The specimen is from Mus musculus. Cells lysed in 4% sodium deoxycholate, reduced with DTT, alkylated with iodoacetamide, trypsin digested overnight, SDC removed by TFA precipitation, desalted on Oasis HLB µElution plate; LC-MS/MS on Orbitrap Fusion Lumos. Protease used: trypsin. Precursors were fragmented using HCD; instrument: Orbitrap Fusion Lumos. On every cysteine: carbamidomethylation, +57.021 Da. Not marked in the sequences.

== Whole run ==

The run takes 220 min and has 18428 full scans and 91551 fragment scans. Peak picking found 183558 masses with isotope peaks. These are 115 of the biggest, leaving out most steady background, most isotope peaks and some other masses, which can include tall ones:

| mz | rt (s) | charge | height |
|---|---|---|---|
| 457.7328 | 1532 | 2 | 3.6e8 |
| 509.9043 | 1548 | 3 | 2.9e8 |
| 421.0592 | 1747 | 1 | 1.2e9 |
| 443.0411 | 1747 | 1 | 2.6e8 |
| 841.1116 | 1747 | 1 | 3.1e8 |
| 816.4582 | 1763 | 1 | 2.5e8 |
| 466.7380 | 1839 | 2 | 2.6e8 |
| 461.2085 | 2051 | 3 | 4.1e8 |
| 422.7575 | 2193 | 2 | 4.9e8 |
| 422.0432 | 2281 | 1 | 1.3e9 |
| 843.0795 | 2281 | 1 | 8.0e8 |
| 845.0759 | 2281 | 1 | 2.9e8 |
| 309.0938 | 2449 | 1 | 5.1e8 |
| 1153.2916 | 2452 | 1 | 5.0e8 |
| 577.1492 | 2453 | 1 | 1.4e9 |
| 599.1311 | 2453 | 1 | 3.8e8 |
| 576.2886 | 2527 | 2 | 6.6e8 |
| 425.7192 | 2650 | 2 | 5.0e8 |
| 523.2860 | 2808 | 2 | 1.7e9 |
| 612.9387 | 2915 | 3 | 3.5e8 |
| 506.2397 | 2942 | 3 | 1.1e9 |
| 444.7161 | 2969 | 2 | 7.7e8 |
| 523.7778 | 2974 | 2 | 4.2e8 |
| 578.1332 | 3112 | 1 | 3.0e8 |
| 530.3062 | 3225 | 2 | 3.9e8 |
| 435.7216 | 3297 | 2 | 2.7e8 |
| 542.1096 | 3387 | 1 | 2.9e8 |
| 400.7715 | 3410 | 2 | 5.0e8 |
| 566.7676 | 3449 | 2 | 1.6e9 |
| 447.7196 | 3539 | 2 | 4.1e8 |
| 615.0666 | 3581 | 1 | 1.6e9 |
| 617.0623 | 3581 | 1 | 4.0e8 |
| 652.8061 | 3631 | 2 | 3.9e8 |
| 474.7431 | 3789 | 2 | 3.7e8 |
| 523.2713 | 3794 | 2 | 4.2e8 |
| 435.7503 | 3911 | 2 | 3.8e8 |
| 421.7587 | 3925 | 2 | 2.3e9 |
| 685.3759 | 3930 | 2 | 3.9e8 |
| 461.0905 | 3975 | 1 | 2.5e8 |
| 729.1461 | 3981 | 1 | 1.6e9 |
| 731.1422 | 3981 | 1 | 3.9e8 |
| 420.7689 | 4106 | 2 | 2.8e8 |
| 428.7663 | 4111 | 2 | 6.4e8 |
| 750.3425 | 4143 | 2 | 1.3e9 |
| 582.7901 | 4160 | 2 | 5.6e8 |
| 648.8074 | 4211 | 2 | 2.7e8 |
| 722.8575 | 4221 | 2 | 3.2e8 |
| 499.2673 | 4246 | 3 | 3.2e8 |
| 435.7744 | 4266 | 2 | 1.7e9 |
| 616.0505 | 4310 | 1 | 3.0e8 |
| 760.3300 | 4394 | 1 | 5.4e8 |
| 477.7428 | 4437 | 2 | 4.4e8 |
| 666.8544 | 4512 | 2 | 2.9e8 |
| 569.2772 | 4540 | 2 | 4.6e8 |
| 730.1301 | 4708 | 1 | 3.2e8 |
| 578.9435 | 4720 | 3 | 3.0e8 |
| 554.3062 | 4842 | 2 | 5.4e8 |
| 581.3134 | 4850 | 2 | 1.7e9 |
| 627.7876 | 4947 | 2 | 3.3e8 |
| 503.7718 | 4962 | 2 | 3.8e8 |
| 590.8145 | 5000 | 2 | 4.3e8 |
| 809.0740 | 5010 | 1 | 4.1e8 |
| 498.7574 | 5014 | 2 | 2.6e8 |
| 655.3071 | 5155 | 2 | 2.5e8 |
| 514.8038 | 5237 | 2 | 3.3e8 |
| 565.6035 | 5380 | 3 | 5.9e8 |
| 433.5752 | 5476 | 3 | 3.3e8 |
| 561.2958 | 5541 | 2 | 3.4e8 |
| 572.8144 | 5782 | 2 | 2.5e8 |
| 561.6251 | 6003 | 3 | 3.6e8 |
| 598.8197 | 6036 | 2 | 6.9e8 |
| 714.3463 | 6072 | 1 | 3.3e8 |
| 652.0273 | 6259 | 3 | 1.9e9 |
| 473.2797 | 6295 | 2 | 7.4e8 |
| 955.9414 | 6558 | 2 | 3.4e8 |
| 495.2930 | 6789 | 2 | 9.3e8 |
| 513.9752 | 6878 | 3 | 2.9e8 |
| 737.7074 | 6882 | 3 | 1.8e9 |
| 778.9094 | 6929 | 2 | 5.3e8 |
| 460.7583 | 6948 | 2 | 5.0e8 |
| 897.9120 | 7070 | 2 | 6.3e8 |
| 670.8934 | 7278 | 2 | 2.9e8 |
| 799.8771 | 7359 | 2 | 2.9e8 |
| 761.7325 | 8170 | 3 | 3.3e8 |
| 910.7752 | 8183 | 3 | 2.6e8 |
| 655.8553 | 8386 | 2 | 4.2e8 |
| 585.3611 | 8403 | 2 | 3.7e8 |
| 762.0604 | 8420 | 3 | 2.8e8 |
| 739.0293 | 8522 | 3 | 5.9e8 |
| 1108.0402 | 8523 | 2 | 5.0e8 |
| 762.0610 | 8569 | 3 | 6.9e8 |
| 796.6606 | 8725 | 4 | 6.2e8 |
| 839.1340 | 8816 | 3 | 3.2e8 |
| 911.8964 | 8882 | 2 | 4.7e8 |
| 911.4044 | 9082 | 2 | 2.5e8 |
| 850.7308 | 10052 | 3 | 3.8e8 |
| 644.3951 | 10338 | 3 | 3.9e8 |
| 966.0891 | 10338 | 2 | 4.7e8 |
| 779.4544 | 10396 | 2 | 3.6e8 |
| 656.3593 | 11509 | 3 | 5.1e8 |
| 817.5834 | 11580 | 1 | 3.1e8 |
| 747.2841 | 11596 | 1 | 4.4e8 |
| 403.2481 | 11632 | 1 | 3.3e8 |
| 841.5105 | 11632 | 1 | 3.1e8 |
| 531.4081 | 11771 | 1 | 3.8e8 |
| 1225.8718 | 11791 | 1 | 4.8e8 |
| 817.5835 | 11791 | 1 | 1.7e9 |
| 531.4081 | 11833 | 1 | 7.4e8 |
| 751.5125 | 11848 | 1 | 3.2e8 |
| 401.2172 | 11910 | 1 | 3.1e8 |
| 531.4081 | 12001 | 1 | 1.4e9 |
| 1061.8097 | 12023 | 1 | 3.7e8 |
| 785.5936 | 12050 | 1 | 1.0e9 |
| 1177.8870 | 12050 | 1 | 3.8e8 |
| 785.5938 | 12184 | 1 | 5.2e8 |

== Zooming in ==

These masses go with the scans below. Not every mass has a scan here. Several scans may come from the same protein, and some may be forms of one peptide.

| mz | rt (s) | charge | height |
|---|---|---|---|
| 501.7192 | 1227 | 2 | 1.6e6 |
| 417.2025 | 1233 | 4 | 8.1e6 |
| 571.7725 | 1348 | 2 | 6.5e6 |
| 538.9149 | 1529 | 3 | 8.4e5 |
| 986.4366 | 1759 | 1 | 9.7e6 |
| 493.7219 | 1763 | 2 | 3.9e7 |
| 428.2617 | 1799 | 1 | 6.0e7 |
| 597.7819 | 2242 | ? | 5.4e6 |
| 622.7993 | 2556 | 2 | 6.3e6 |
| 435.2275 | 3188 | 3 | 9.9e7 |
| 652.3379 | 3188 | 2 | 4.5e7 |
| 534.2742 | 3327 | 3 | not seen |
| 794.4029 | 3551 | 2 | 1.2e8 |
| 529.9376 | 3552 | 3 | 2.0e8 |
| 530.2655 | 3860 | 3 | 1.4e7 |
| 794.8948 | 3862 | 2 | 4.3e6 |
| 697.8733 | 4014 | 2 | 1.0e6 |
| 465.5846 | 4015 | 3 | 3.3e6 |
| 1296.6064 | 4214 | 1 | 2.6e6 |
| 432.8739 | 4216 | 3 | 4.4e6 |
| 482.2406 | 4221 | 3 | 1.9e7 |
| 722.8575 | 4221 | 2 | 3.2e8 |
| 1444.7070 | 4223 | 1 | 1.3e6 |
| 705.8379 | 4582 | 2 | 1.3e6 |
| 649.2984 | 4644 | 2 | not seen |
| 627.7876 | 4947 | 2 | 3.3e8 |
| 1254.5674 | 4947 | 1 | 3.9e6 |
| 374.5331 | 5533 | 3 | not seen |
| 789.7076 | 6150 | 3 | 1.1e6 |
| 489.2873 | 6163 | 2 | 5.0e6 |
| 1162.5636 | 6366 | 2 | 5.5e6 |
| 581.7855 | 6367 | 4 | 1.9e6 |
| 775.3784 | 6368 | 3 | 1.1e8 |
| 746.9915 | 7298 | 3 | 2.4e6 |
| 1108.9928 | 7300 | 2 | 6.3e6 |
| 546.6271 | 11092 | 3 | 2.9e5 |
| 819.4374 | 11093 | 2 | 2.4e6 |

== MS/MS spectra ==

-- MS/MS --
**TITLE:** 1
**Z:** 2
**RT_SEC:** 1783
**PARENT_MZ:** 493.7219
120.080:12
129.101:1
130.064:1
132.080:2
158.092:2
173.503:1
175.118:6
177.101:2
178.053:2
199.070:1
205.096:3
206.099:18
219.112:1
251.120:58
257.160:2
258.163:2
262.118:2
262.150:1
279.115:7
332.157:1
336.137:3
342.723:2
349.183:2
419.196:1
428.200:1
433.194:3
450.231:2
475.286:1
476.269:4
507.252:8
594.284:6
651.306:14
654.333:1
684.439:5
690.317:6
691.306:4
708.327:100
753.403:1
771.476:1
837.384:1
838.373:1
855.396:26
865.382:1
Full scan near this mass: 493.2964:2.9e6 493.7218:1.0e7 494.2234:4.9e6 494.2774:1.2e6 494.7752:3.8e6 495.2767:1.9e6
Annotated peaks: y1 +R = 175.118, y2 +S = 262.150, y3 +S = 349.183, y4 +T = 450.231, y5 +G = 507.252, y6 +S = 594.284, y7 +G = 651.306, y8 +G = 708.327, y9 +F = 855.396, y9^2+ = 428.200, b2 +MF = 279.115, b3 +G = 336.137, y1-NH3 = 158.092, y3-NH3 = 332.157, y8-H2O = 690.317, y8-NH3 = 691.306, y9-H2O = 837.384, y9-NH3 = 838.373, y9-H2O^2+ = 419.196, a2 = 251.120, int FG-CO = 177.101, int FG = 205.096, int FGG = 262.118, imm(F) = 120.080
Ranking:
- MFGGSGTSSR, probability 99%
Protein: Vimentin (Vim, P20152)

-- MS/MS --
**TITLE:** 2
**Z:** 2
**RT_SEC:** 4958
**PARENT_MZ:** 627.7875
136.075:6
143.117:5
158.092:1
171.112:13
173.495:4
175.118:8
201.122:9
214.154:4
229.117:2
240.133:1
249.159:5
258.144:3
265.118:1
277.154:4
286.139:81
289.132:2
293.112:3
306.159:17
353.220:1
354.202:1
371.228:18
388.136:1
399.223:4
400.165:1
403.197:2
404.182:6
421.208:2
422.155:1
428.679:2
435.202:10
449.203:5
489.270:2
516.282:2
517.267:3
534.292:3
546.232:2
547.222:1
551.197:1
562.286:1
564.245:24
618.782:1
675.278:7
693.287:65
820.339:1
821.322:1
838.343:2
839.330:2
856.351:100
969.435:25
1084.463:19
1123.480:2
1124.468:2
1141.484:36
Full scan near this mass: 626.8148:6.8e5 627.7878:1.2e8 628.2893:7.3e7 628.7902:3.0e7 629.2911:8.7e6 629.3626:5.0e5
Annotated peaks: y1 +R = 175.118, y2 +M = 306.159, y3 +E = 435.202, y4 +E = 564.245, y5 +E = 693.287, y6 +Y = 856.351, y6^2+ = 428.679, y7 +L = 969.435, y8 +D = 1084.463, y9 +G = 1141.484, b2 +LG = 171.112, b3 +D = 286.139, b4 +L = 399.223, b5 +Y = 562.286, y1-NH3 = 158.092, y2-NH3 = 289.132, y4-H2O = 546.232, y4-NH3 = 547.222, y5-H2O = 675.278, y6-H2O = 838.343, y6-NH3 = 839.330, y9-H2O = 1123.480, a2 = 143.117, a3 = 258.144, a4 = 371.228, a5 = 534.292, precursor-H2O^2+ = 618.782, int DL-CO = 201.122, int DL = 229.117, int LY-CO = 249.159, int YE-CO = 265.118, int LY = 277.154, int YE = 293.112, int EEE = 388.136, int YEE = 422.155, int GDLY = 449.203, int YEEE = 551.197, imm(Y) = 136.075
Ranking:
- LGDLYEEEMR, probability 99%
Protein: Vimentin (Vim, P20152)

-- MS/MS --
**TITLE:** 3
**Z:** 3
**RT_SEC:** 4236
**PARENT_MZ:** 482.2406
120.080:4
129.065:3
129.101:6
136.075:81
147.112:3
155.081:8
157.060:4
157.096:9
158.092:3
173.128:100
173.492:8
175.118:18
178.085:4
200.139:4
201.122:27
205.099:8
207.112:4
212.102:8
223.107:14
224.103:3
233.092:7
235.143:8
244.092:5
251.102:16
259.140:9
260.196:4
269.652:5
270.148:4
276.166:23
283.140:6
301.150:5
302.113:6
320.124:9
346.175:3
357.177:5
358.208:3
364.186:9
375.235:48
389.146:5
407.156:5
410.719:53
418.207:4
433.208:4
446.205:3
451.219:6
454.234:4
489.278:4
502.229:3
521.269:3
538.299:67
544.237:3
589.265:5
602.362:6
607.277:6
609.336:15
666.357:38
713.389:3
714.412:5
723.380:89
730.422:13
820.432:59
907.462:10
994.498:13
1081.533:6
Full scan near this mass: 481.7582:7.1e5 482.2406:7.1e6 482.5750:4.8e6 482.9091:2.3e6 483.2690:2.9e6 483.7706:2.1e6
Annotated peaks: y1 +R = 175.118, y2 +T = 276.166, y3 +V = 375.235, y4 +Y = 538.299, y4^2+ = 269.652, y5 +A = 609.336, y6 +G = 666.357, y7 +G = 723.380, y8 +P = 820.432, y8^2+ = 410.719, y9 +S = 907.462, y9^2+ = 454.234, y10 +S = 994.498, y11 +S = 1081.533, b2 +SL = 201.122, b3 +Y = 364.186, b4 +S = 451.219, y1-NH3 = 158.092, y2-NH3 = 259.140, y3-NH3 = 358.208, y4-NH3 = 521.269, b3-H2O = 346.175, b4-H2O = 433.208, b6-H2O = 607.277, a2 = 173.128, int GA = 129.065, int PG = 155.081, int PGG = 212.102, int YS-CO = 223.107, int YS-H2O = 233.092, int YS = 251.102, int PGGA = 283.140, int PGGAY = 446.205, imm(Y) = 136.075
Ranking:
- SLYSSSPGGAYVTR, probability 99%
Protein: Vimentin (Vim, P20152)

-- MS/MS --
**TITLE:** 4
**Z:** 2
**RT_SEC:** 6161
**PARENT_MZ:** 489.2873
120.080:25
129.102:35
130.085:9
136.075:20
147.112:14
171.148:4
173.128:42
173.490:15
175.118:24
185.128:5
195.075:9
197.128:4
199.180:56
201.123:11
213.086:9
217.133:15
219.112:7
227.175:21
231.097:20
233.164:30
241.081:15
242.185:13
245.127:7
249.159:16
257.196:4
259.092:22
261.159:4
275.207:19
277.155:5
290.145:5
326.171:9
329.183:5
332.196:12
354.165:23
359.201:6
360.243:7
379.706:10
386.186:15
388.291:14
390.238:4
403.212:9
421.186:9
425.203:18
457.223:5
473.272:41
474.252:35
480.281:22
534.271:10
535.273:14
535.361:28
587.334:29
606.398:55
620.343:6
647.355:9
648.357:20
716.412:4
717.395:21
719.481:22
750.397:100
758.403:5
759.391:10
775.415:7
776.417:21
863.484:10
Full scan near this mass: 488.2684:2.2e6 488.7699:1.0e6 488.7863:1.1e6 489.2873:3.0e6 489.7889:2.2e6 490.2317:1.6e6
Annotated peaks: y1 +K = 147.112, y2 +K = 275.207, y3 +L = 388.291, y4 +F = 535.361, y5 +A = 606.398, y6 +I = 719.481, y6^2+ = 360.243, b2 +EE = 259.092, y1-H2O = 129.102, y1-NH3 = 130.085, y2-H2O = 257.196, b2-H2O = 241.081, b3-H2O = 354.165, b4-H2O = 425.203, a2 = 231.097, precursor-H2O^2+ = 480.281, int IAF = 332.196, imm(F) = 120.080
Ranking:
- EEIAFLKK, probability 98%
Protein: Vimentin (Vim, P20152) (or a close relative)

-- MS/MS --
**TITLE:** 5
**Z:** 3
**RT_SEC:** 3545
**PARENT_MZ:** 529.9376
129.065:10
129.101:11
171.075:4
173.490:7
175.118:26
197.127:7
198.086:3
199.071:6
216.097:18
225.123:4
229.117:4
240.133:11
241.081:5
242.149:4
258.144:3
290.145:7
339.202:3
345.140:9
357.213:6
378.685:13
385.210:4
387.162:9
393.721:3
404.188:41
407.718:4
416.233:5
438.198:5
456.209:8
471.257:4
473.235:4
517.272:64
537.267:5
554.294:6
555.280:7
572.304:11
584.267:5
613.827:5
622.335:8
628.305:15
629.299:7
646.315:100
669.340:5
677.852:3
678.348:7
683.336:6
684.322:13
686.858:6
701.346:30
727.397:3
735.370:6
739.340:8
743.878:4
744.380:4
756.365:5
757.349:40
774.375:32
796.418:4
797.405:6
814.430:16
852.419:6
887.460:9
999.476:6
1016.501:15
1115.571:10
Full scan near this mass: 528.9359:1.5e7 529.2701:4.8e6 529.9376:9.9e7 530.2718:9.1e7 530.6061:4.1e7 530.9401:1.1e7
Annotated peaks: y1 +R = 175.118, y2 +D = 290.145, y3 +N = 404.188, y4 +L = 517.272, y5 +E = 646.315, y6 +Q = 774.375, y7 +L = 887.460, y8 +E = 1016.501, y9 +V = 1115.571, y10^2+ +K = 622.335, y11^2+ +E = 686.858, y12^2+ +N = 743.878, b2 +TN = 216.097, b3 +E = 345.140, b4 +K = 473.235, b5 +V = 572.304, b6 +E = 701.346, b7 +L = 814.430, b7^2+ = 407.718, y3-NH3 = 387.162, y5-H2O = 628.305, y6-H2O = 756.365, y6-NH3 = 757.349, y6-H2O^2+ = 378.685, y8-NH3 = 999.476, y10-NH3^2+ = 613.827, y11-H2O^2+ = 677.852, y11-NH3^2+ = 678.348, y12-NH3^2+ = 735.370, b2-H2O = 198.086, b2-NH3 = 199.071, b4-NH3 = 456.209, b5-H2O = 554.294, b5-NH3 = 555.280, b6-H2O = 683.336, b6-NH3 = 684.322, b7-H2O = 796.418, b7-NH3 = 797.405, int VE = 229.117, int EK-H2O = 240.133, int LQ = 242.149, int EK = 258.144, int EKV-H2O = 339.202, int EKV = 357.213, int NEKV = 471.257, y12^2+ isotope = 744.380
Ranking:
- TNEKVELQELNDR, probability 99%
Protein: Vimentin (Vim, P20152) (or a close relative)

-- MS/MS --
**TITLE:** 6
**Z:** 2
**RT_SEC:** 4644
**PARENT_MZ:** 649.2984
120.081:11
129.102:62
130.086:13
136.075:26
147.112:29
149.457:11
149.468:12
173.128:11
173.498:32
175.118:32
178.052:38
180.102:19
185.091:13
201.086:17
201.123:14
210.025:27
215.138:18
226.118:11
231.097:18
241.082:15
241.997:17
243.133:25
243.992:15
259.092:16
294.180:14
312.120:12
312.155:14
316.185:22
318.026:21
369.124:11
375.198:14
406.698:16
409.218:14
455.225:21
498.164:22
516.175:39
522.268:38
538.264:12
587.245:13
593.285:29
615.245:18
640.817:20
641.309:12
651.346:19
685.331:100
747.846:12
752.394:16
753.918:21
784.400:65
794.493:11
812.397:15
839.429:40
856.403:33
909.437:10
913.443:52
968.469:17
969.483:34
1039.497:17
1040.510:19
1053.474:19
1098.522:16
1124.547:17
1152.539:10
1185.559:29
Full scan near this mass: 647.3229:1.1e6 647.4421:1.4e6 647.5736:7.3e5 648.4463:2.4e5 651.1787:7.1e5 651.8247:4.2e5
Annotated peaks: y1 +R = 175.118, y3 +SF = 409.218, y4 +Q[Deamidated] = 538.264, y5 +L = 651.346, y6 +T = 752.394, y7 +S = 839.429, y8 +E = 968.469, y9 +A = 1039.497, b2 +EE = 259.092, b2-H2O = 241.082, b3-H2O = 312.120, a2 = 231.097, imm(F) = 120.081
Ranking:
- EEAESTLQ[Deamidated]SFR, probability 99%
Protein: Vimentin (Vim, P20152)

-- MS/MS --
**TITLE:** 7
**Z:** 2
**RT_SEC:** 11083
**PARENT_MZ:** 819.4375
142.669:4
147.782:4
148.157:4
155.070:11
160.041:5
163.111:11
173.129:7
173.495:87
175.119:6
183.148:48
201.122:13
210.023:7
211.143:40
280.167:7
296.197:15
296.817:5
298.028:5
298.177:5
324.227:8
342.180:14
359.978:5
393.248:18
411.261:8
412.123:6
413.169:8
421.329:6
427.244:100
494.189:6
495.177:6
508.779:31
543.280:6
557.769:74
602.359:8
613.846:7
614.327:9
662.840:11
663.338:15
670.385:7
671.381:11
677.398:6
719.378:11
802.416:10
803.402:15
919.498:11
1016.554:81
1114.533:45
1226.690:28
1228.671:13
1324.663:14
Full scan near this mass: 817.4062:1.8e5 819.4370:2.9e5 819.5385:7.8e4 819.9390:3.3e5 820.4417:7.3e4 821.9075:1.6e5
Annotated peaks: y1 +R = 175.119, y5 = 602.359, y9 = 1114.533, y9^2+ = 557.769, y11 +PL = 1324.663, y11^2+ = 662.840, y12^2+ +L = 719.378, b2 +IS = 201.122, b4 +LP = 411.261, y6-H3PO4 = 671.381, y8-H3PO4 = 919.498, y9-H3PO4 = 1016.554, y9-H3PO4^2+ = 508.779, y11-H3PO4 = 1226.690, y11-H3PO4^2+ = 613.846, y12-H3PO4^2+ = 670.385, b3-H2O = 296.197, b4-H2O = 393.248, a2 = 173.129, int LP-CO = 183.148, int LP = 211.143, int SLP-H2O = 280.167, int SLP = 298.177, int LPL = 324.227, y11^2+ isotope = 663.338
Ranking:
- ISLPLPTFS[Phospho]SLNLR, probability 85%
- ISLPLPT[Phospho]FSSLNLR, probability 10%
- ISLPLPTFSS[Phospho]LNLR, probability 5%
Protein: Vimentin (Vim, P20152)

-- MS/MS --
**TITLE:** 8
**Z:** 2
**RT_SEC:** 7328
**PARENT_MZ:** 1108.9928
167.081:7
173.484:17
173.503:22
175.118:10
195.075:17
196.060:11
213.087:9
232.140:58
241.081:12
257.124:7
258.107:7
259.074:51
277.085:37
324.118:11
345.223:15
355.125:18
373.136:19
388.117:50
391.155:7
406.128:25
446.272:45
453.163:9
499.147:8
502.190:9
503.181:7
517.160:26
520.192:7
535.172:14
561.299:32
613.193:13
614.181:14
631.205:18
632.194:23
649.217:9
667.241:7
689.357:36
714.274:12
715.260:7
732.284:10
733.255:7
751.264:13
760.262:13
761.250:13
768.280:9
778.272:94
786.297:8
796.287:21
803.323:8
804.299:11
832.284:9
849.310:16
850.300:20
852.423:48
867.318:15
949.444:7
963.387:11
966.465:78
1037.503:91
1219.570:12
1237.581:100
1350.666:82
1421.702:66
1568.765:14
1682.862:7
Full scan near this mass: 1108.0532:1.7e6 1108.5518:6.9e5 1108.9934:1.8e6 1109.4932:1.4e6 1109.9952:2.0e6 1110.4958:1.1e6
Annotated peaks: y1 +R = 175.118, y2 +G = 232.140, y3 +I = 345.223, y4 +T = 446.272, y5 +D = 561.299, y6 +Q = 689.357, y7 +Y = 852.423, y8 +N = 966.465, y9 +A = 1037.503, y11 +EA = 1237.581, y12 +L = 1350.666, y13 +A = 1421.702, y14 +F = 1568.765, b2 +EM[Oxidation] = 277.085, b3 +E = 406.128, b4 +E = 535.172, b5 +N = 649.217, b6 +F = 796.287, b7 +A = 867.318, y8-NH3 = 949.444, y11-H2O = 1219.570, b2-CH4SO = 213.087, b2-H2O = 259.074, b3-H2O = 388.117, b4-H2O = 517.160, b5-H2O = 631.205, b5-NH3 = 632.194, b6-CH4SO = 732.284, b6-H2O = 778.272, b7-CH4SO = 803.323, b7-H2O = 849.310, b7-NH3 = 850.300, b8-NH3 = 963.387, int AAN = 257.124, int EEN-H2O = 355.125, int EEN = 373.136
Ranking:
- EM[Oxidation]EENFALEAANYQDTIGR, probability 99%
Protein: Vimentin (Vim, P20152)

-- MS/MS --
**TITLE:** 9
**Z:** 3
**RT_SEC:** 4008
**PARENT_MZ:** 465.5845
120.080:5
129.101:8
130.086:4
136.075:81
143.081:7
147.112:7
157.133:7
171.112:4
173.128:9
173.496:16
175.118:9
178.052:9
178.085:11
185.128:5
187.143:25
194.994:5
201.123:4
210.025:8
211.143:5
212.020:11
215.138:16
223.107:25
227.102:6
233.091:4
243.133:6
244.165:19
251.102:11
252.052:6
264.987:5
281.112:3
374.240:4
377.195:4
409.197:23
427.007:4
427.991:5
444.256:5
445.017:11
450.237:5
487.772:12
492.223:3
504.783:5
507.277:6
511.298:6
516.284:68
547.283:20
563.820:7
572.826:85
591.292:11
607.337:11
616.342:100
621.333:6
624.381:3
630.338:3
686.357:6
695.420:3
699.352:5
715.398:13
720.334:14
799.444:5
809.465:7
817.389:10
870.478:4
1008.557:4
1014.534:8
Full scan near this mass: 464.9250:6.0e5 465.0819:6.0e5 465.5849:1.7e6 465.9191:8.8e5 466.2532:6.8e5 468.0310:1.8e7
Annotated peaks: y1 +R = 175.118, y5 = 547.283, y8^2+ +ALR = 444.256, y9^2+ +S = 487.772, y10^2+ +G = 516.284, y11^2+ +L = 572.826, y12^2+ +S = 616.342, b2 +YS = 251.102, y6-NH3 = 686.357, y7-NH3 = 799.444, y8-NH3 = 870.478, y10-H2O^2+ = 507.277, y11-H2O^2+ = 563.820, y12-H2O^2+ = 607.337, b2-H2O = 233.091, b10-H2O = 1014.534, a2 = 223.107, int AL-CO = 157.133, int LG = 171.112, int SL-CO = 173.128, int AL = 185.128, int SL = 201.123, imm(Y) = 136.075
Ranking:
- YSLGSALRPSTSR, probability 99%
Protein: Vimentin (Vim, P20152)

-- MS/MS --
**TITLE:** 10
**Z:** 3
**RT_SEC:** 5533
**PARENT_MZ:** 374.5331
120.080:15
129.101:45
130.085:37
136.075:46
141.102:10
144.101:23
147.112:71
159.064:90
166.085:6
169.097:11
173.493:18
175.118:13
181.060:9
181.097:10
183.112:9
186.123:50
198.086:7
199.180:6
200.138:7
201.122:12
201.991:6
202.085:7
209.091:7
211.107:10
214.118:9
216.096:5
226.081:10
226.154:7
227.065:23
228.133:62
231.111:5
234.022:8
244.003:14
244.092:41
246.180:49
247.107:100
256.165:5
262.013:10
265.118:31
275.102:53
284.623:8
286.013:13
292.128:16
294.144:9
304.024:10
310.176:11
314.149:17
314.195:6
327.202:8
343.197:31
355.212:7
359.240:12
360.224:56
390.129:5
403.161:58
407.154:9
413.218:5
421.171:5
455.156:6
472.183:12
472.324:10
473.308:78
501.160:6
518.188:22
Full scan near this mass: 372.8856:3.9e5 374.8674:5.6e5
Annotated peaks: y1 +K = 147.112, y2 +V = 246.180, y3 +N = 360.224, y4 +L = 473.308, b3 +EYQ = 421.171, y1-H2O = 129.101, y1-NH3 = 130.085, y3-NH3 = 343.197, b2-H2O = 275.102, b3-H2O = 403.161, b4-H2O = 518.188, a2 = 265.118, int LNV = 327.202, int YQD = 407.154, imm(Y) = 136.075
Ranking:
- EYQDLLNVK, probability 99%
Protein: Vimentin (Vim, P20152) (or a close relative)

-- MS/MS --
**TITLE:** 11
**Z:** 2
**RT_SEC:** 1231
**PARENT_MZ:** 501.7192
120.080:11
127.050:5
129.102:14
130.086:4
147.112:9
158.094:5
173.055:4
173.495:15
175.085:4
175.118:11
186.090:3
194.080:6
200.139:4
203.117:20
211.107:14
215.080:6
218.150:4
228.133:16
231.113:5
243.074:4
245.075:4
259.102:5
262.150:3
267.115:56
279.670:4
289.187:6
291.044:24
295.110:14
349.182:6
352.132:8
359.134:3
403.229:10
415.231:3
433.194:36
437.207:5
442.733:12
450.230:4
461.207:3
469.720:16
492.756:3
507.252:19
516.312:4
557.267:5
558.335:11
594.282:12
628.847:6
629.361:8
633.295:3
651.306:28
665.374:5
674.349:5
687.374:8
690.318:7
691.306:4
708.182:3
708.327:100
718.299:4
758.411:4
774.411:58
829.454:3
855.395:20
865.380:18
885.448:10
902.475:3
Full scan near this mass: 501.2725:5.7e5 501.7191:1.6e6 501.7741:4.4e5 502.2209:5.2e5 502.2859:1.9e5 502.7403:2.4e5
Against scan 1, this peptide measures about 15.99 Da heavier. The peaks in common include that scan's y2, y3, y4, y5, y6, y7, y8 and y9. Shifted by that mass: that scan's b2 to 295.110, b3 to 352.132.
Annotated peaks: y1 +R = 175.118, y2 +S = 262.150, y3 +S = 349.182, y4 +T = 450.230, y5 +G = 507.252, y6 +S = 594.282, y7 +G = 651.306, y8 +G = 708.327, y9 +F = 855.395, b2 +M[Oxidation]F = 295.110, b3 +G = 352.132, y1-NH3 = 158.094, y7-H2O = 633.295, y8-H2O = 690.318, y8-NH3 = 691.306, b2-CH4SO = 231.113, a2 = 267.115, precursor-CH4SO^2+ = 469.720, int GGSG = 259.102, imm(F) = 120.080
Ranking:
- M[Oxidation]FGGSGTSSR, probability 99%
Protein: Vimentin (Vim, P20152)

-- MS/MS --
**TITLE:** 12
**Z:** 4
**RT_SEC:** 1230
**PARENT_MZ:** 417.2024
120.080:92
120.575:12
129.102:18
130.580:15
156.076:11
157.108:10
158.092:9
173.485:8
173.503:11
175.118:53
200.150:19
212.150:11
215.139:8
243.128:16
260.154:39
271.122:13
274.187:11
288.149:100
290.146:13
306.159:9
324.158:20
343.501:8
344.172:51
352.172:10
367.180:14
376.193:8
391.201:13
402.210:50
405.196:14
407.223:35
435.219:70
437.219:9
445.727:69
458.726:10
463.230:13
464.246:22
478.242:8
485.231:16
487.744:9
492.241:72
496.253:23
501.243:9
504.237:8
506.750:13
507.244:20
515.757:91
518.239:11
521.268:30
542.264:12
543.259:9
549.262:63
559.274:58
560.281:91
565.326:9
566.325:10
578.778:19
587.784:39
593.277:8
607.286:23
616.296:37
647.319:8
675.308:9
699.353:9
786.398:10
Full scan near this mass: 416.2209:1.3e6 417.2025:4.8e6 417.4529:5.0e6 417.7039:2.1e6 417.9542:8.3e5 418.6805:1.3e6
Annotated peaks: y1 +R = 175.118, y3 +SN = 376.193, y4 +S = 463.230, y5 +P = 560.281, y7^2+ +SR = 402.210, y8^2+ +S = 445.727, y10^2+ +GT[Dehydrated] = 515.757, y10^3+ = 344.172, y11^2+ +S = 559.274, y12^2+ +G = 587.784, y13^2+ +G = 616.296, b2 +RM = 288.149, b3 +F = 435.219, b4 +G = 492.241, b5 +G = 549.262, y1-H2O = 157.108, y1-NH3 = 158.092, y5-NH3 = 543.259, y6-NH3 = 699.353, y8-NH3^2+ = 437.219, y9-H2O^2+ = 478.242, y10-H2O^2+ = 506.750, y10-NH3^2+ = 507.244, y12-H2O^2+ = 578.778, y13-H2O^2+ = 607.286, b2-NH3 = 271.122, b7-H2O = 675.308, a2 = 260.154, a3 = 407.223, a4 = 464.246, a5 = 521.268, imm(F) = 120.080
Ranking:
- RMFGGSGT[Dehydrated]SSRPSSNR, probability 55%
- RMFGGS[Dehydrated]GTSSRPSSNR, probability 15%
Protein: Vimentin (Vim, P20152), if the peptide is right

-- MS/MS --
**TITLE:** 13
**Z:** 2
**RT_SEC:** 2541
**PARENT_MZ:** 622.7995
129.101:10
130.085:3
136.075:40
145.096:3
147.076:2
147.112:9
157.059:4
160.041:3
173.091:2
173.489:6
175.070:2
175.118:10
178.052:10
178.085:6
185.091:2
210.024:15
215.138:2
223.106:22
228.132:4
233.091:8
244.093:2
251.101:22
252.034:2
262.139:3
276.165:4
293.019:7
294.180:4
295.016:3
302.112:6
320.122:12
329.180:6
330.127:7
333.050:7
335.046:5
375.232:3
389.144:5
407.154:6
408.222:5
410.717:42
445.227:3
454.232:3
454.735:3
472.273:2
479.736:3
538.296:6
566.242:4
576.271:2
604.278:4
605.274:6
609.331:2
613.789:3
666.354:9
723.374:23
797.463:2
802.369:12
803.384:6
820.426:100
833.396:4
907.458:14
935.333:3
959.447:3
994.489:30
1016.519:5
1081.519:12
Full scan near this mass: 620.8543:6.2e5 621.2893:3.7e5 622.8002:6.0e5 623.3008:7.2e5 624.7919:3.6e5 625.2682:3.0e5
Relative to scan 3, the neutral mass is about 200.12 Da lighter. The peaks in common include that scan's y6, y7, y8, y8^2+, y9, y9^2+, y10 and y11. Shifted by that mass: scan 3's b4 to 251.101 (b2 here).
Annotated peaks: y1 +R = 175.118, y2 +T = 276.165, y3 +V = 375.232, y4 +Y = 538.296, y5 +A = 609.331, y6 +G = 666.354, y7 +G = 723.374, y8 +P = 820.426, y8^2+ = 410.717, y9 +S = 907.458, y9^2+ = 454.232, y10 +S = 994.489, y11 +S = 1081.519, b2 +YS = 251.101, y9-H2O^2+ = 445.227, b2-H2O = 233.091, b3-H2O = 320.122, b4-H2O = 407.154, a2 = 223.106, precursor-H2O^2+ = 613.789, int SS-CO = 147.076, int SS-H2O = 157.059, int SS = 175.070, int SP = 185.091, imm(Y) = 136.075, y9^2+ isotope = 454.735
Ranking:
- YSSSPGGAYVTR, probability 99%
Protein: Vimentin (Vim, P20152)

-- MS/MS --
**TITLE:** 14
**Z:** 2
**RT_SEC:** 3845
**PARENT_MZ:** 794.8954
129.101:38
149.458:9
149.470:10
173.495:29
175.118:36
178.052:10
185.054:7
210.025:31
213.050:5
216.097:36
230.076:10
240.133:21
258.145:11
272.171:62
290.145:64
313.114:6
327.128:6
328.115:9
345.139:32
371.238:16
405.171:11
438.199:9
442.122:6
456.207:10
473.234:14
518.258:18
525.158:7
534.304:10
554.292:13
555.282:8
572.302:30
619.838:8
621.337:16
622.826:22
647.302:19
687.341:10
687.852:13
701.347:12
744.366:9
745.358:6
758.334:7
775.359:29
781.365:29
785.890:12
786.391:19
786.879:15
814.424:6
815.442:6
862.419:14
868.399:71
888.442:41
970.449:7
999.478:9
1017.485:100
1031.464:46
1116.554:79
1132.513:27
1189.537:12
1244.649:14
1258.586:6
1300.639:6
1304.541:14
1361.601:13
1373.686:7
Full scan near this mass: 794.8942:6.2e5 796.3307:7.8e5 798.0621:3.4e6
Relative to scan 5, this peptide measures about 0.99 Da heavier. The peaks in common include scan 5's b2, b3, b4, b5, b6, b7, y1 and y2. Shifted by that mass: scan 5's y3 to 405.171, y4 to 518.258, y5 to 647.302, y6 to 775.359, y7 to 888.442.
Annotated peaks: y1 +R = 175.118, y2 +D = 290.145, y3 +N[Deamidated] = 405.171, y4 +L = 518.258, y5 +E = 647.302, y6 +Q = 775.359, y7 +L = 888.442, y8 +E = 1017.485, y9 +V = 1116.554, y10 +K = 1244.649, y10^2+ = 622.826, y11 +E = 1373.686, y11^2+ = 687.341, y12^2+ +N = 744.366, b2 +TN = 216.097, b3 +E = 345.139, b4 +K = 473.234, b5 +V = 572.302, b6 +E = 701.347, b7 +L = 814.424, y6-NH3 = 758.334, y8-H2O = 999.478, b3-H2O = 327.128, b3-NH3 = 328.115, b4-NH3 = 456.207, b5-H2O = 554.292, b5-NH3 = 555.282, precursor-H2O^2+ = 785.890, precursor-NH3^2+ = 786.391, int EK-H2O = 240.133, int EK = 258.145
Ranking:
- TNEKVELQELN[Deamidated]DR, probability 99%
Protein: Vimentin (Vim, P20152) (or a close relative)

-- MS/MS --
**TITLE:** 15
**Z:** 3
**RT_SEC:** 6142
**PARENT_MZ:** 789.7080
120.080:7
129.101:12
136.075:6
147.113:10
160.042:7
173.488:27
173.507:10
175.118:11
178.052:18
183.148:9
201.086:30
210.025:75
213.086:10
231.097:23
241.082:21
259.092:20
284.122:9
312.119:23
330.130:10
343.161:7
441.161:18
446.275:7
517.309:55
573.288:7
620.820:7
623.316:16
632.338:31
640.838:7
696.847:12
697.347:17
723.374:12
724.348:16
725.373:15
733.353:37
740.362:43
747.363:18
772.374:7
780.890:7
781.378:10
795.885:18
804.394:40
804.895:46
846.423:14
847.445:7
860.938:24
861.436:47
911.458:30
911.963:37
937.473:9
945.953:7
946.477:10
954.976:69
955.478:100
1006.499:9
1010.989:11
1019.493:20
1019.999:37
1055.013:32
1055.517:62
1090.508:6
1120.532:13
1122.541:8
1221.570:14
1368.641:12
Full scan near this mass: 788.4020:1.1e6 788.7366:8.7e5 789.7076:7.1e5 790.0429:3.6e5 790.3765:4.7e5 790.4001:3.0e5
Annotated peaks: y1 +R = 175.118, y4 +SLA = 446.275, y5 +A = 517.309, y6 +N[Deamidated] = 632.338, y7 +D = 747.363, y8 +V = 846.423, y11^2+ +RQD = 623.316, y12^2+ +F = 696.847, y13^2+ +S = 740.362, y14^2+ +Q = 804.394, y15^2+ +L = 860.938, y16^2+ +T = 911.458, y17^2+ +S = 954.976, y18^2+ +E = 1019.493, y19^2+ +A = 1055.013, b2 +EE = 259.092, b3 +A = 330.130, y14-NH3^2+ = 795.885, y18-NH3^2+ = 1010.989, b2-H2O = 241.082, b3-H2O = 312.119, b4-H2O = 441.161, a2 = 231.097, int EA = 201.086, int QDV = 343.161, imm(F) = 120.080, y12^2+ isotope = 697.347, y14^2+ isotope = 804.895, y15^2+ isotope = 861.436, y16^2+ isotope = 911.963, y17^2+ isotope = 955.478, y18^2+ isotope = 1019.999, y19^2+ isotope = 1055.517
Ranking:
- EEAESTLQSFRQDVDN[Deamidated]ASLAR, probability 99%
Protein: Vimentin (Vim, P20152)

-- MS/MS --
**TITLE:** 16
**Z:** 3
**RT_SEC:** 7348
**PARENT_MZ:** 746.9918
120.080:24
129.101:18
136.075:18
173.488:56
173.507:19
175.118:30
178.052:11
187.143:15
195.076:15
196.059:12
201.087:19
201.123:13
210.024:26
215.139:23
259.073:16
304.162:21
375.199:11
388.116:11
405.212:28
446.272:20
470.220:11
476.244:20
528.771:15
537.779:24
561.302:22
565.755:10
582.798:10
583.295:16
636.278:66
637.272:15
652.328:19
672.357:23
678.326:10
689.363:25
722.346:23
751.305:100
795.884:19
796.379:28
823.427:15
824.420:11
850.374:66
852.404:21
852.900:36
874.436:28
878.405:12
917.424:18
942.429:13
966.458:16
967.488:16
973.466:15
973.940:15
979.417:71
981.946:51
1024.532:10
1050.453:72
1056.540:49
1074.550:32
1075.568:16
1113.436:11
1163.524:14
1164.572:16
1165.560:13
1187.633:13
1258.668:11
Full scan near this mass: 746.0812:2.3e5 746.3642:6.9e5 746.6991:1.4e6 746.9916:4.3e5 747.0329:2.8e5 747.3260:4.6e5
Compared with scan 8, this peptide measures about 21.98 Da heavier. The peaks in common include that scan's y1, y4, y5, y6, y7 and y8.
Annotated peaks: y1 +R = 175.118, y4 +TIG = 446.272, y5 +D = 561.302, y6 +Q = 689.363, y7 +Y = 852.404, y8 +N = 966.458, y13^2+ = 722.346, y14^2+ +F = 795.884, y15^2+ +N = 852.900, y16^2+ +E = 917.424, y17^2+ +E = 981.946, y12-NH3^2+ = 678.326, b2-H2O = 259.073, b3-H2O = 388.116, b9-H2O = 1113.436, imm(F) = 120.080, imm(Y) = 136.075, y14^2+ isotope = 796.379
Ranking:
- EM[Oxidation]EENFALEAANYQDTIGR with a sodium ion in place of a proton (+21.982 Da); the site is not settled, probability 90%
Protein: Vimentin (Vim, P20152)

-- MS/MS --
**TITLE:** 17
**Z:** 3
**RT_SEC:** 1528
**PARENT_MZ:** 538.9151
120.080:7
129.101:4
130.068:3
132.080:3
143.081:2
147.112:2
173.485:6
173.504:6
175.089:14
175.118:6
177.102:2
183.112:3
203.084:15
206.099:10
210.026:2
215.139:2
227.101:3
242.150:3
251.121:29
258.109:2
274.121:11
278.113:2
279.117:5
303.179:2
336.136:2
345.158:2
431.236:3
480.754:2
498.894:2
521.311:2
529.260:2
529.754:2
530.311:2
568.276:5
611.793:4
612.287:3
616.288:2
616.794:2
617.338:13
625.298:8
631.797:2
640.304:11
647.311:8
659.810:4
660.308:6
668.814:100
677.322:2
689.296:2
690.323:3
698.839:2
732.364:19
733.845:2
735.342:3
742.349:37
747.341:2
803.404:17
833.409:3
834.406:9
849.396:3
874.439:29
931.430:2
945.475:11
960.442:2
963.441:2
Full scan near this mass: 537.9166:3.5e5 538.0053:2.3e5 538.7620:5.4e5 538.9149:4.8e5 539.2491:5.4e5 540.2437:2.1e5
Against scan 1, this peptide measures about 628.29 Da heavier. Recurring here: scan 1's b2 and b3. Shifted by that mass, divided by the ion's charge: scan 1's y9^2+ to 742.349 (y15^2+ here).
Annotated peaks: y6 = 647.311, y11^2+ = 568.276, y12^2+ +S = 611.793, y13^2+ +G = 640.304, y14^2+ +G = 668.814, y15^2+ +F = 742.349, b2 +MF = 279.117, b3 +G = 336.136, y9-NH3 = 960.442, y14-H2O^2+ = 659.810, a2 = 251.121, imm(F) = 120.080, y14-H2O^2+ isotope = 660.308
Ranking:
- MFGGSGTSSRPSSNRS, probability 90%
Protein: Vimentin (Vim, P20152)

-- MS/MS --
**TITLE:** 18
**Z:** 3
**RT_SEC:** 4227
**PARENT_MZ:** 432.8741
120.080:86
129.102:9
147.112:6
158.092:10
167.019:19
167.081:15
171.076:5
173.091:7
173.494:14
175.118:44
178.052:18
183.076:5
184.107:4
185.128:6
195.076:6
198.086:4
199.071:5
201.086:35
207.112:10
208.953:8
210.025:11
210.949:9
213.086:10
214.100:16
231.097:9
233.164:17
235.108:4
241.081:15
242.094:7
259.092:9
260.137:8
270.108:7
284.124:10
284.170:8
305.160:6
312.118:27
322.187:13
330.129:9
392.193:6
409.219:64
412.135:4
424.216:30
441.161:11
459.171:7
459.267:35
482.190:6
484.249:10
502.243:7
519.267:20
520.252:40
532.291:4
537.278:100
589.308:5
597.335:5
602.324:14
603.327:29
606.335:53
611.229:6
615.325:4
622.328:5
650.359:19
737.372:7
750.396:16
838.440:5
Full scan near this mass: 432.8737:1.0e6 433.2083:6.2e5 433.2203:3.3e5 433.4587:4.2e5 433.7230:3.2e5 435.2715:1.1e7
Compared with scan 6, this peptide measures about 0.98 Da lighter. Recurring here: that scan's b2, y1 and y3. Moved by the same mass: that scan's y4 to 537.278, y5 to 650.359, y7 to 838.440.
Annotated peaks: y1 +R = 175.118, y2 +F = 322.187, y3 +S = 409.219, y4 +Q = 537.278, y5 +L = 650.359, y7 +ST = 838.440, y8^2+ +E = 484.249, b2 +EE = 259.092, b3 +A = 330.129, b4 +E = 459.171, y1-NH3 = 158.092, y2-NH3 = 305.160, y3-NH3 = 392.193, y4-H2O = 519.267, y4-NH3 = 520.252, y4-H2O^2+ = 260.137, b2-H2O = 241.081, b3-H2O = 312.118, b4-H2O = 441.161, a2 = 231.097, int EA-CO = 173.091, int EA-H2O = 183.076, int EA = 201.086, int SF-CO = 207.112, int SF = 235.108, imm(F) = 120.080
Ranking:
- EEAESTLQSFR, probability 99%
Protein: Vimentin (Vim, P20152)

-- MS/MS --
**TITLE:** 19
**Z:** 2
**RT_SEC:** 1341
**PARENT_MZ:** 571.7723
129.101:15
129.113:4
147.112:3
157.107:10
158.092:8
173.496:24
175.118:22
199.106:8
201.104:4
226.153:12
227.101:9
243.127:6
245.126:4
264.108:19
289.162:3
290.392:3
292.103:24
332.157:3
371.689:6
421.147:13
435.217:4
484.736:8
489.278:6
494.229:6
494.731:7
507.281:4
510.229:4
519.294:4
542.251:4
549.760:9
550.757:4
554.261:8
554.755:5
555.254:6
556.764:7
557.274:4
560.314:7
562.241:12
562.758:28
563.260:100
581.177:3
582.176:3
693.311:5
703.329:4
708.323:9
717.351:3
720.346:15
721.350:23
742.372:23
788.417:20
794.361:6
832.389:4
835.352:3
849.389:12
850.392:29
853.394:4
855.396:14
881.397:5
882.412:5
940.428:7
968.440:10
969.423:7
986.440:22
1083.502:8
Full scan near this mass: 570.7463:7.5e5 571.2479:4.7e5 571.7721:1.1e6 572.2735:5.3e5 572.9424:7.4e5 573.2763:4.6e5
Relative to scan 1, this peptide measures about 156.10 Da heavier. The peaks in common include that scan's y1, y8 and y9. Shifted by that mass: that scan's b2 to 435.217 (b3 here).
Annotated peaks: y1 +R = 175.118, y8 = 708.323, y9 +F = 855.396, y10 +M = 986.440, b3 +RMF = 435.217, b7 = 693.311, b8 +T = 794.361, b9 +S = 881.397, b10 +S = 968.440, y1-H2O = 157.107, y1-NH3 = 158.092, y2-NH3 = 245.126, y3-NH3 = 332.157, y10-NH3 = 969.423, a1 = 129.113, a9 = 853.394, a10 = 940.428, precursor-H2O^2+ = 562.758, precursor-NH3^2+ = 563.260
Ranking:
- RMFGGSGTSSR, probability 99%
Protein: Vimentin (Vim, P20152)

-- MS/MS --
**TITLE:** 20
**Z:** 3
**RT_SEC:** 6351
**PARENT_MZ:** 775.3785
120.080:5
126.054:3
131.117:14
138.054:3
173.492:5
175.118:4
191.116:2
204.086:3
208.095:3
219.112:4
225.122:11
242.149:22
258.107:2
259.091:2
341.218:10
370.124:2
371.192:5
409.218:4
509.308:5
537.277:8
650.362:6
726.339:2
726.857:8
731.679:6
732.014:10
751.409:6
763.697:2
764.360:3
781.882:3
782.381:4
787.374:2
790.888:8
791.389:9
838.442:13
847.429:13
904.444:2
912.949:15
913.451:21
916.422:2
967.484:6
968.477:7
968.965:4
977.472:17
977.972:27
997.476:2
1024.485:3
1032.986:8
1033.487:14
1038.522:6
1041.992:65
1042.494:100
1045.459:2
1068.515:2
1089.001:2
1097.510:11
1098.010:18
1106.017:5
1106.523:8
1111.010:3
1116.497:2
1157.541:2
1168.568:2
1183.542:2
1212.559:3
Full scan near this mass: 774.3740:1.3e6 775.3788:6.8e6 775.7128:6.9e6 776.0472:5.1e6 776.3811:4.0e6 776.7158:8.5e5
Against scan 18, the neutral mass is about 1027.51 Da heavier. Recurring here: that scan's y1, y3, y4, y5 and y7.
Annotated peaks: y1 +R = 175.118, y3 +SF = 409.218, y4 +Q = 537.277, y5 +L = 650.362, y6 +T = 751.409, y7 +S = 838.442, y8 +E = 967.484, y9 +A = 1038.522, y12^2+ +REE = 726.857, y13^2+ +Q = 790.888, y14^2+ +L = 847.429, y15^2+ +M = 912.949, y16^2+ +E = 977.472, y17^2+ +E = 1041.992, y18^2+ +Q = 1106.017, b2 +LQ = 242.149, b3 +E = 371.192, y13-H2O^2+ = 781.882, y15-NH3^2+ = 904.444, y16-NH3^2+ = 968.965, y17-H2O^2+ = 1032.986, y17-NH3^2+ = 1033.487, y18-NH3^2+ = 1097.510, b2-NH3 = 225.122, int QE = 258.107, int EE = 259.091, imm(F) = 120.080, y13-H2O^2+ isotope = 782.381, y13^2+ isotope = 791.389, y15^2+ isotope = 913.451, y16^2+ isotope = 977.972, y17^2+ isotope = 1042.494, y18-NH3^2+ isotope = 1098.010, y18^2+ isotope = 1106.523
Ranking:
- LQEEMLQREEAESTLQSFR, probability 99%
Protein: Vimentin (Vim, P20152)

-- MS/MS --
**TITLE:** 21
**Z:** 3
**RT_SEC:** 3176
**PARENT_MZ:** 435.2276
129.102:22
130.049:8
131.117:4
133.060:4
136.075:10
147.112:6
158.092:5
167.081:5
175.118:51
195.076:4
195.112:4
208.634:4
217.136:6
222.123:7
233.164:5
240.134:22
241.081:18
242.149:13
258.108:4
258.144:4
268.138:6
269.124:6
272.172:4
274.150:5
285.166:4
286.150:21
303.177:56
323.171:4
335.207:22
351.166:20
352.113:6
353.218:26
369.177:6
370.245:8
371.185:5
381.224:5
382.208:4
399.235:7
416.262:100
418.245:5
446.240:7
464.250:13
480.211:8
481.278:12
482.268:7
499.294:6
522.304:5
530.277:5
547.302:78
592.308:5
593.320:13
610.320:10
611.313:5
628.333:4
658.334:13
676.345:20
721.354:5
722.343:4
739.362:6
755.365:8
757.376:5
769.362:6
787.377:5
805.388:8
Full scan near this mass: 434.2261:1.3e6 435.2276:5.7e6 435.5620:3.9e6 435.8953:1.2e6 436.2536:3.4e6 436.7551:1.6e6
Annotated peaks: y1 +R = 175.118, y2 +Q = 303.177, y3 +L = 416.262, y3^2+ = 208.634, y4 +M = 547.302, y4^2+ = 274.150, y5 +E = 676.345, y6 +E = 805.388, b2 +EK = 258.144, b4 +LQ = 499.294, b5 +E = 628.333, b6 +E = 757.376, y1-NH3 = 158.092, y2-H2O = 285.166, y2-NH3 = 286.150, y3-NH3 = 399.235, y4-NH3 = 530.277, y5-H2O = 658.334, y6-H2O = 787.377, b2-H2O = 240.134, b3-H2O = 353.218, b4-H2O = 481.278, b4-NH3 = 482.268, b5-H2O = 610.320, b5-NH3 = 611.313, b6-H2O = 739.362, int LQ = 242.149, int QE = 258.108, int KLQ = 370.245
Ranking:
- EKLQEEMLQR, probability 99%
Protein: Vimentin (Vim, P20152)

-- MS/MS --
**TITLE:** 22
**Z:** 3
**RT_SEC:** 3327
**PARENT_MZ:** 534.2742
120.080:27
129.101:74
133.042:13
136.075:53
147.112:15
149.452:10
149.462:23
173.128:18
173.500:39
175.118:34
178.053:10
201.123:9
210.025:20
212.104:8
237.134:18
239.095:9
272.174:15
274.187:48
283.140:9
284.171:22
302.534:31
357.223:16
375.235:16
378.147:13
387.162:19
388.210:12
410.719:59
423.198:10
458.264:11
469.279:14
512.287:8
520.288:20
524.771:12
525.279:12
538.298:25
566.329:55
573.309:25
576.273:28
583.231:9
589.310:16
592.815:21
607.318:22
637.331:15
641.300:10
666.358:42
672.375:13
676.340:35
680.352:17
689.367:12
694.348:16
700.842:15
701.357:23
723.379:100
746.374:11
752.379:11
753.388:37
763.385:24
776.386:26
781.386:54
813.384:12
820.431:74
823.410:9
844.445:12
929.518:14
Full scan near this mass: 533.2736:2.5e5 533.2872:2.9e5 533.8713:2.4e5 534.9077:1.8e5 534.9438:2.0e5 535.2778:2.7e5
Relative to scan 3, this peptide measures about 156.10 Da heavier. Shared peaks include that scan's y1, y3, y4, y6, y7, y8 and y8^2+. Moved by the same mass: that scan's b2 to 357.223 (b3 here), b3 to 520.288 (b4 here), b4 to 607.318 (b5 here).
Annotated peaks: y1 +R = 175.118, y3 +VT = 375.235, y4 +Y = 538.298, y6 +GA = 666.358, y7 +G = 723.379, y8 +P = 820.431, y8^2+ = 410.719, b3 +RSL = 357.223, b4 +Y = 520.288, b5 +S = 607.318, b6 +S = 694.348, b7 +S = 781.386, b5-H2O = 589.310, b6-H2O = 676.340, a7 = 753.388, int SL-CO = 173.128, int SL = 201.123, int PGG = 212.104, int PGGA = 283.140, imm(Y) = 136.075
Ranking:
- RSLYSSSPGGAYVTR, probability 99%
Protein: Vimentin (Vim, P20152)

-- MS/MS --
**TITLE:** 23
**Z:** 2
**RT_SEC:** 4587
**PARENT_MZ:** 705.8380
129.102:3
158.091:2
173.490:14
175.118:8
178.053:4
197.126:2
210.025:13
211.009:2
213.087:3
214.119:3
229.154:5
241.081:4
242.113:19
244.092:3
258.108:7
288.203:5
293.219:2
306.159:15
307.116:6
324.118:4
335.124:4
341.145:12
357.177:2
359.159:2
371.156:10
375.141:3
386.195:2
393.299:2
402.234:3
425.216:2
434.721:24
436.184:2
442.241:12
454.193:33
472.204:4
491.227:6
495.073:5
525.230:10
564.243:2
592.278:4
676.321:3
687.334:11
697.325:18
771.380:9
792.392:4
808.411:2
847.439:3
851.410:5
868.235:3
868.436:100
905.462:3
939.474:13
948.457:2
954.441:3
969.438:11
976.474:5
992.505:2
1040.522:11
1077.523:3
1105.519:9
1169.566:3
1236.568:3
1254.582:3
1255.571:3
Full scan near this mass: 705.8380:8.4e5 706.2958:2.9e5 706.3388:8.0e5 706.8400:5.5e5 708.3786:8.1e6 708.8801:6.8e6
Against scan 2, this peptide measures about 156.10 Da heavier. Shared peaks include scan 2's y1, y2, y4 and y7. Moved by the same mass: that scan's b3 to 442.241 (b4 here).
Annotated peaks: y1 +R = 175.118, y2 +M = 306.159, y4 +EE = 564.243, y7 +LYE = 969.438, y10 +LGD = 1254.582, b4 = 442.241, b7 +LYE = 847.439, b8 +E = 976.474, b9 +E = 1105.519, b10 +M = 1236.568, y1-NH3 = 158.091, b4-NH3 = 425.216, a9 = 1077.523, precursor-NH3^2+ = 697.325
Ranking:
- RLGDLYEEEMR, probability 99%
Protein: Vimentin (Vim, P20152)

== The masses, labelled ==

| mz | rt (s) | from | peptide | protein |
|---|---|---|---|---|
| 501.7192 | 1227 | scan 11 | M[Oxidation]FGGSGTSSR | Vim |
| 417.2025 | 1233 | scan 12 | RMFGGSGT[Dehydrated]SSRPSSNR (uncertain) | Vim, if the peptide is right |
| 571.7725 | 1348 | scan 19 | RMFGGSGTSSR | Vim |
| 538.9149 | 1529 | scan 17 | MFGGSGTSSRPSSNRS | Vim |
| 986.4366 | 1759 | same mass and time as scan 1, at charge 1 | MFGGSGTSSR | Vim |
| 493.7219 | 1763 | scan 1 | MFGGSGTSSR | Vim |
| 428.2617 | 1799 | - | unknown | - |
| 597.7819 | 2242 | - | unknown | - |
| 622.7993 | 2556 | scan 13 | YSSSPGGAYVTR | Vim |
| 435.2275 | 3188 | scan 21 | EKLQEEMLQR | Vim |
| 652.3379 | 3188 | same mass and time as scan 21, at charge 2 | EKLQEEMLQR | Vim |
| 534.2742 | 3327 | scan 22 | RSLYSSSPGGAYVTR | Vim |
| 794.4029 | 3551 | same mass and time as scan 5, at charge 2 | TNEKVELQELNDR | Vim (or a close relative) |
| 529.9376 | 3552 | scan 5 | TNEKVELQELNDR | Vim (or a close relative) |
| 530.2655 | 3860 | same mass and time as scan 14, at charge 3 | TNEKVELQELN[Deamidated]DR | Vim (or a close relative) |
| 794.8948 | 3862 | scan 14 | TNEKVELQELN[Deamidated]DR | Vim (or a close relative) |
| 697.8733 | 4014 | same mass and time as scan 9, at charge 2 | YSLGSALRPSTSR | Vim |
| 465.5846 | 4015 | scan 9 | YSLGSALRPSTSR | Vim |
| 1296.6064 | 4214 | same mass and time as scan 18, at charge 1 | EEAESTLQSFR | Vim |
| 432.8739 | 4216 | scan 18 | EEAESTLQSFR | Vim |
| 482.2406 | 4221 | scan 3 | SLYSSSPGGAYVTR | Vim |
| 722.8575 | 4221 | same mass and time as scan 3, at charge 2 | SLYSSSPGGAYVTR | Vim |
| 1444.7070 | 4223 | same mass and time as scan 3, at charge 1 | SLYSSSPGGAYVTR | Vim |
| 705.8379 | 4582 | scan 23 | RLGDLYEEEMR | Vim |
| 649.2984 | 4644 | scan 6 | EEAESTLQ[Deamidated]SFR | Vim |
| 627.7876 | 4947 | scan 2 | LGDLYEEEMR | Vim |
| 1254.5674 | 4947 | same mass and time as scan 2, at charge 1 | LGDLYEEEMR | Vim |
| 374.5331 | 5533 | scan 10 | EYQDLLNVK | Vim (or a close relative) |
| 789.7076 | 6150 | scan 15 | EEAESTLQSFRQDVDN[Deamidated]ASLAR | Vim |
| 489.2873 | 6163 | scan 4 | EEIAFLKK | Vim (or a close relative) |
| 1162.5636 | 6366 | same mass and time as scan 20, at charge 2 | LQEEMLQREEAESTLQSFR | Vim |
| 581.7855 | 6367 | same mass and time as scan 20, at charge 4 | LQEEMLQREEAESTLQSFR | Vim |
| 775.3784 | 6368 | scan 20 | LQEEMLQREEAESTLQSFR | Vim |
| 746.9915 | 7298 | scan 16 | EM[Oxidation]EENFALEAANYQDTIGR, carrying a sodium ion in place of a proton (+21.982 Da) at an undetermined site | Vim |
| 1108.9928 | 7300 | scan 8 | EM[Oxidation]EENFALEAANYQDTIGR | Vim |
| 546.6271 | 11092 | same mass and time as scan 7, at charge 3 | ISLPLPTFS[Phospho]SLNLR (site uncertain) | Vim |
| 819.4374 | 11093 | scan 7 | ISLPLPTFS[Phospho]SLNLR (site uncertain) | Vim |

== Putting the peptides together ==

- Scans 1, 2, 3, 4, 5, 6, 7, 8, 9, 10, 11, 13, 14, 15, 16, 17, 18, 19, 20, 21, 22 and 23: 18 peptides of Vimentin (Vim, P20152). These scans cover residues 13-29, 38-64, 101-113, 145-155, 187-217, 229-236, 346-364, 382-390 and 411-424 of its 466 residues. 3 of the peptides could also come from a close relative. Scan 12 may belong here too.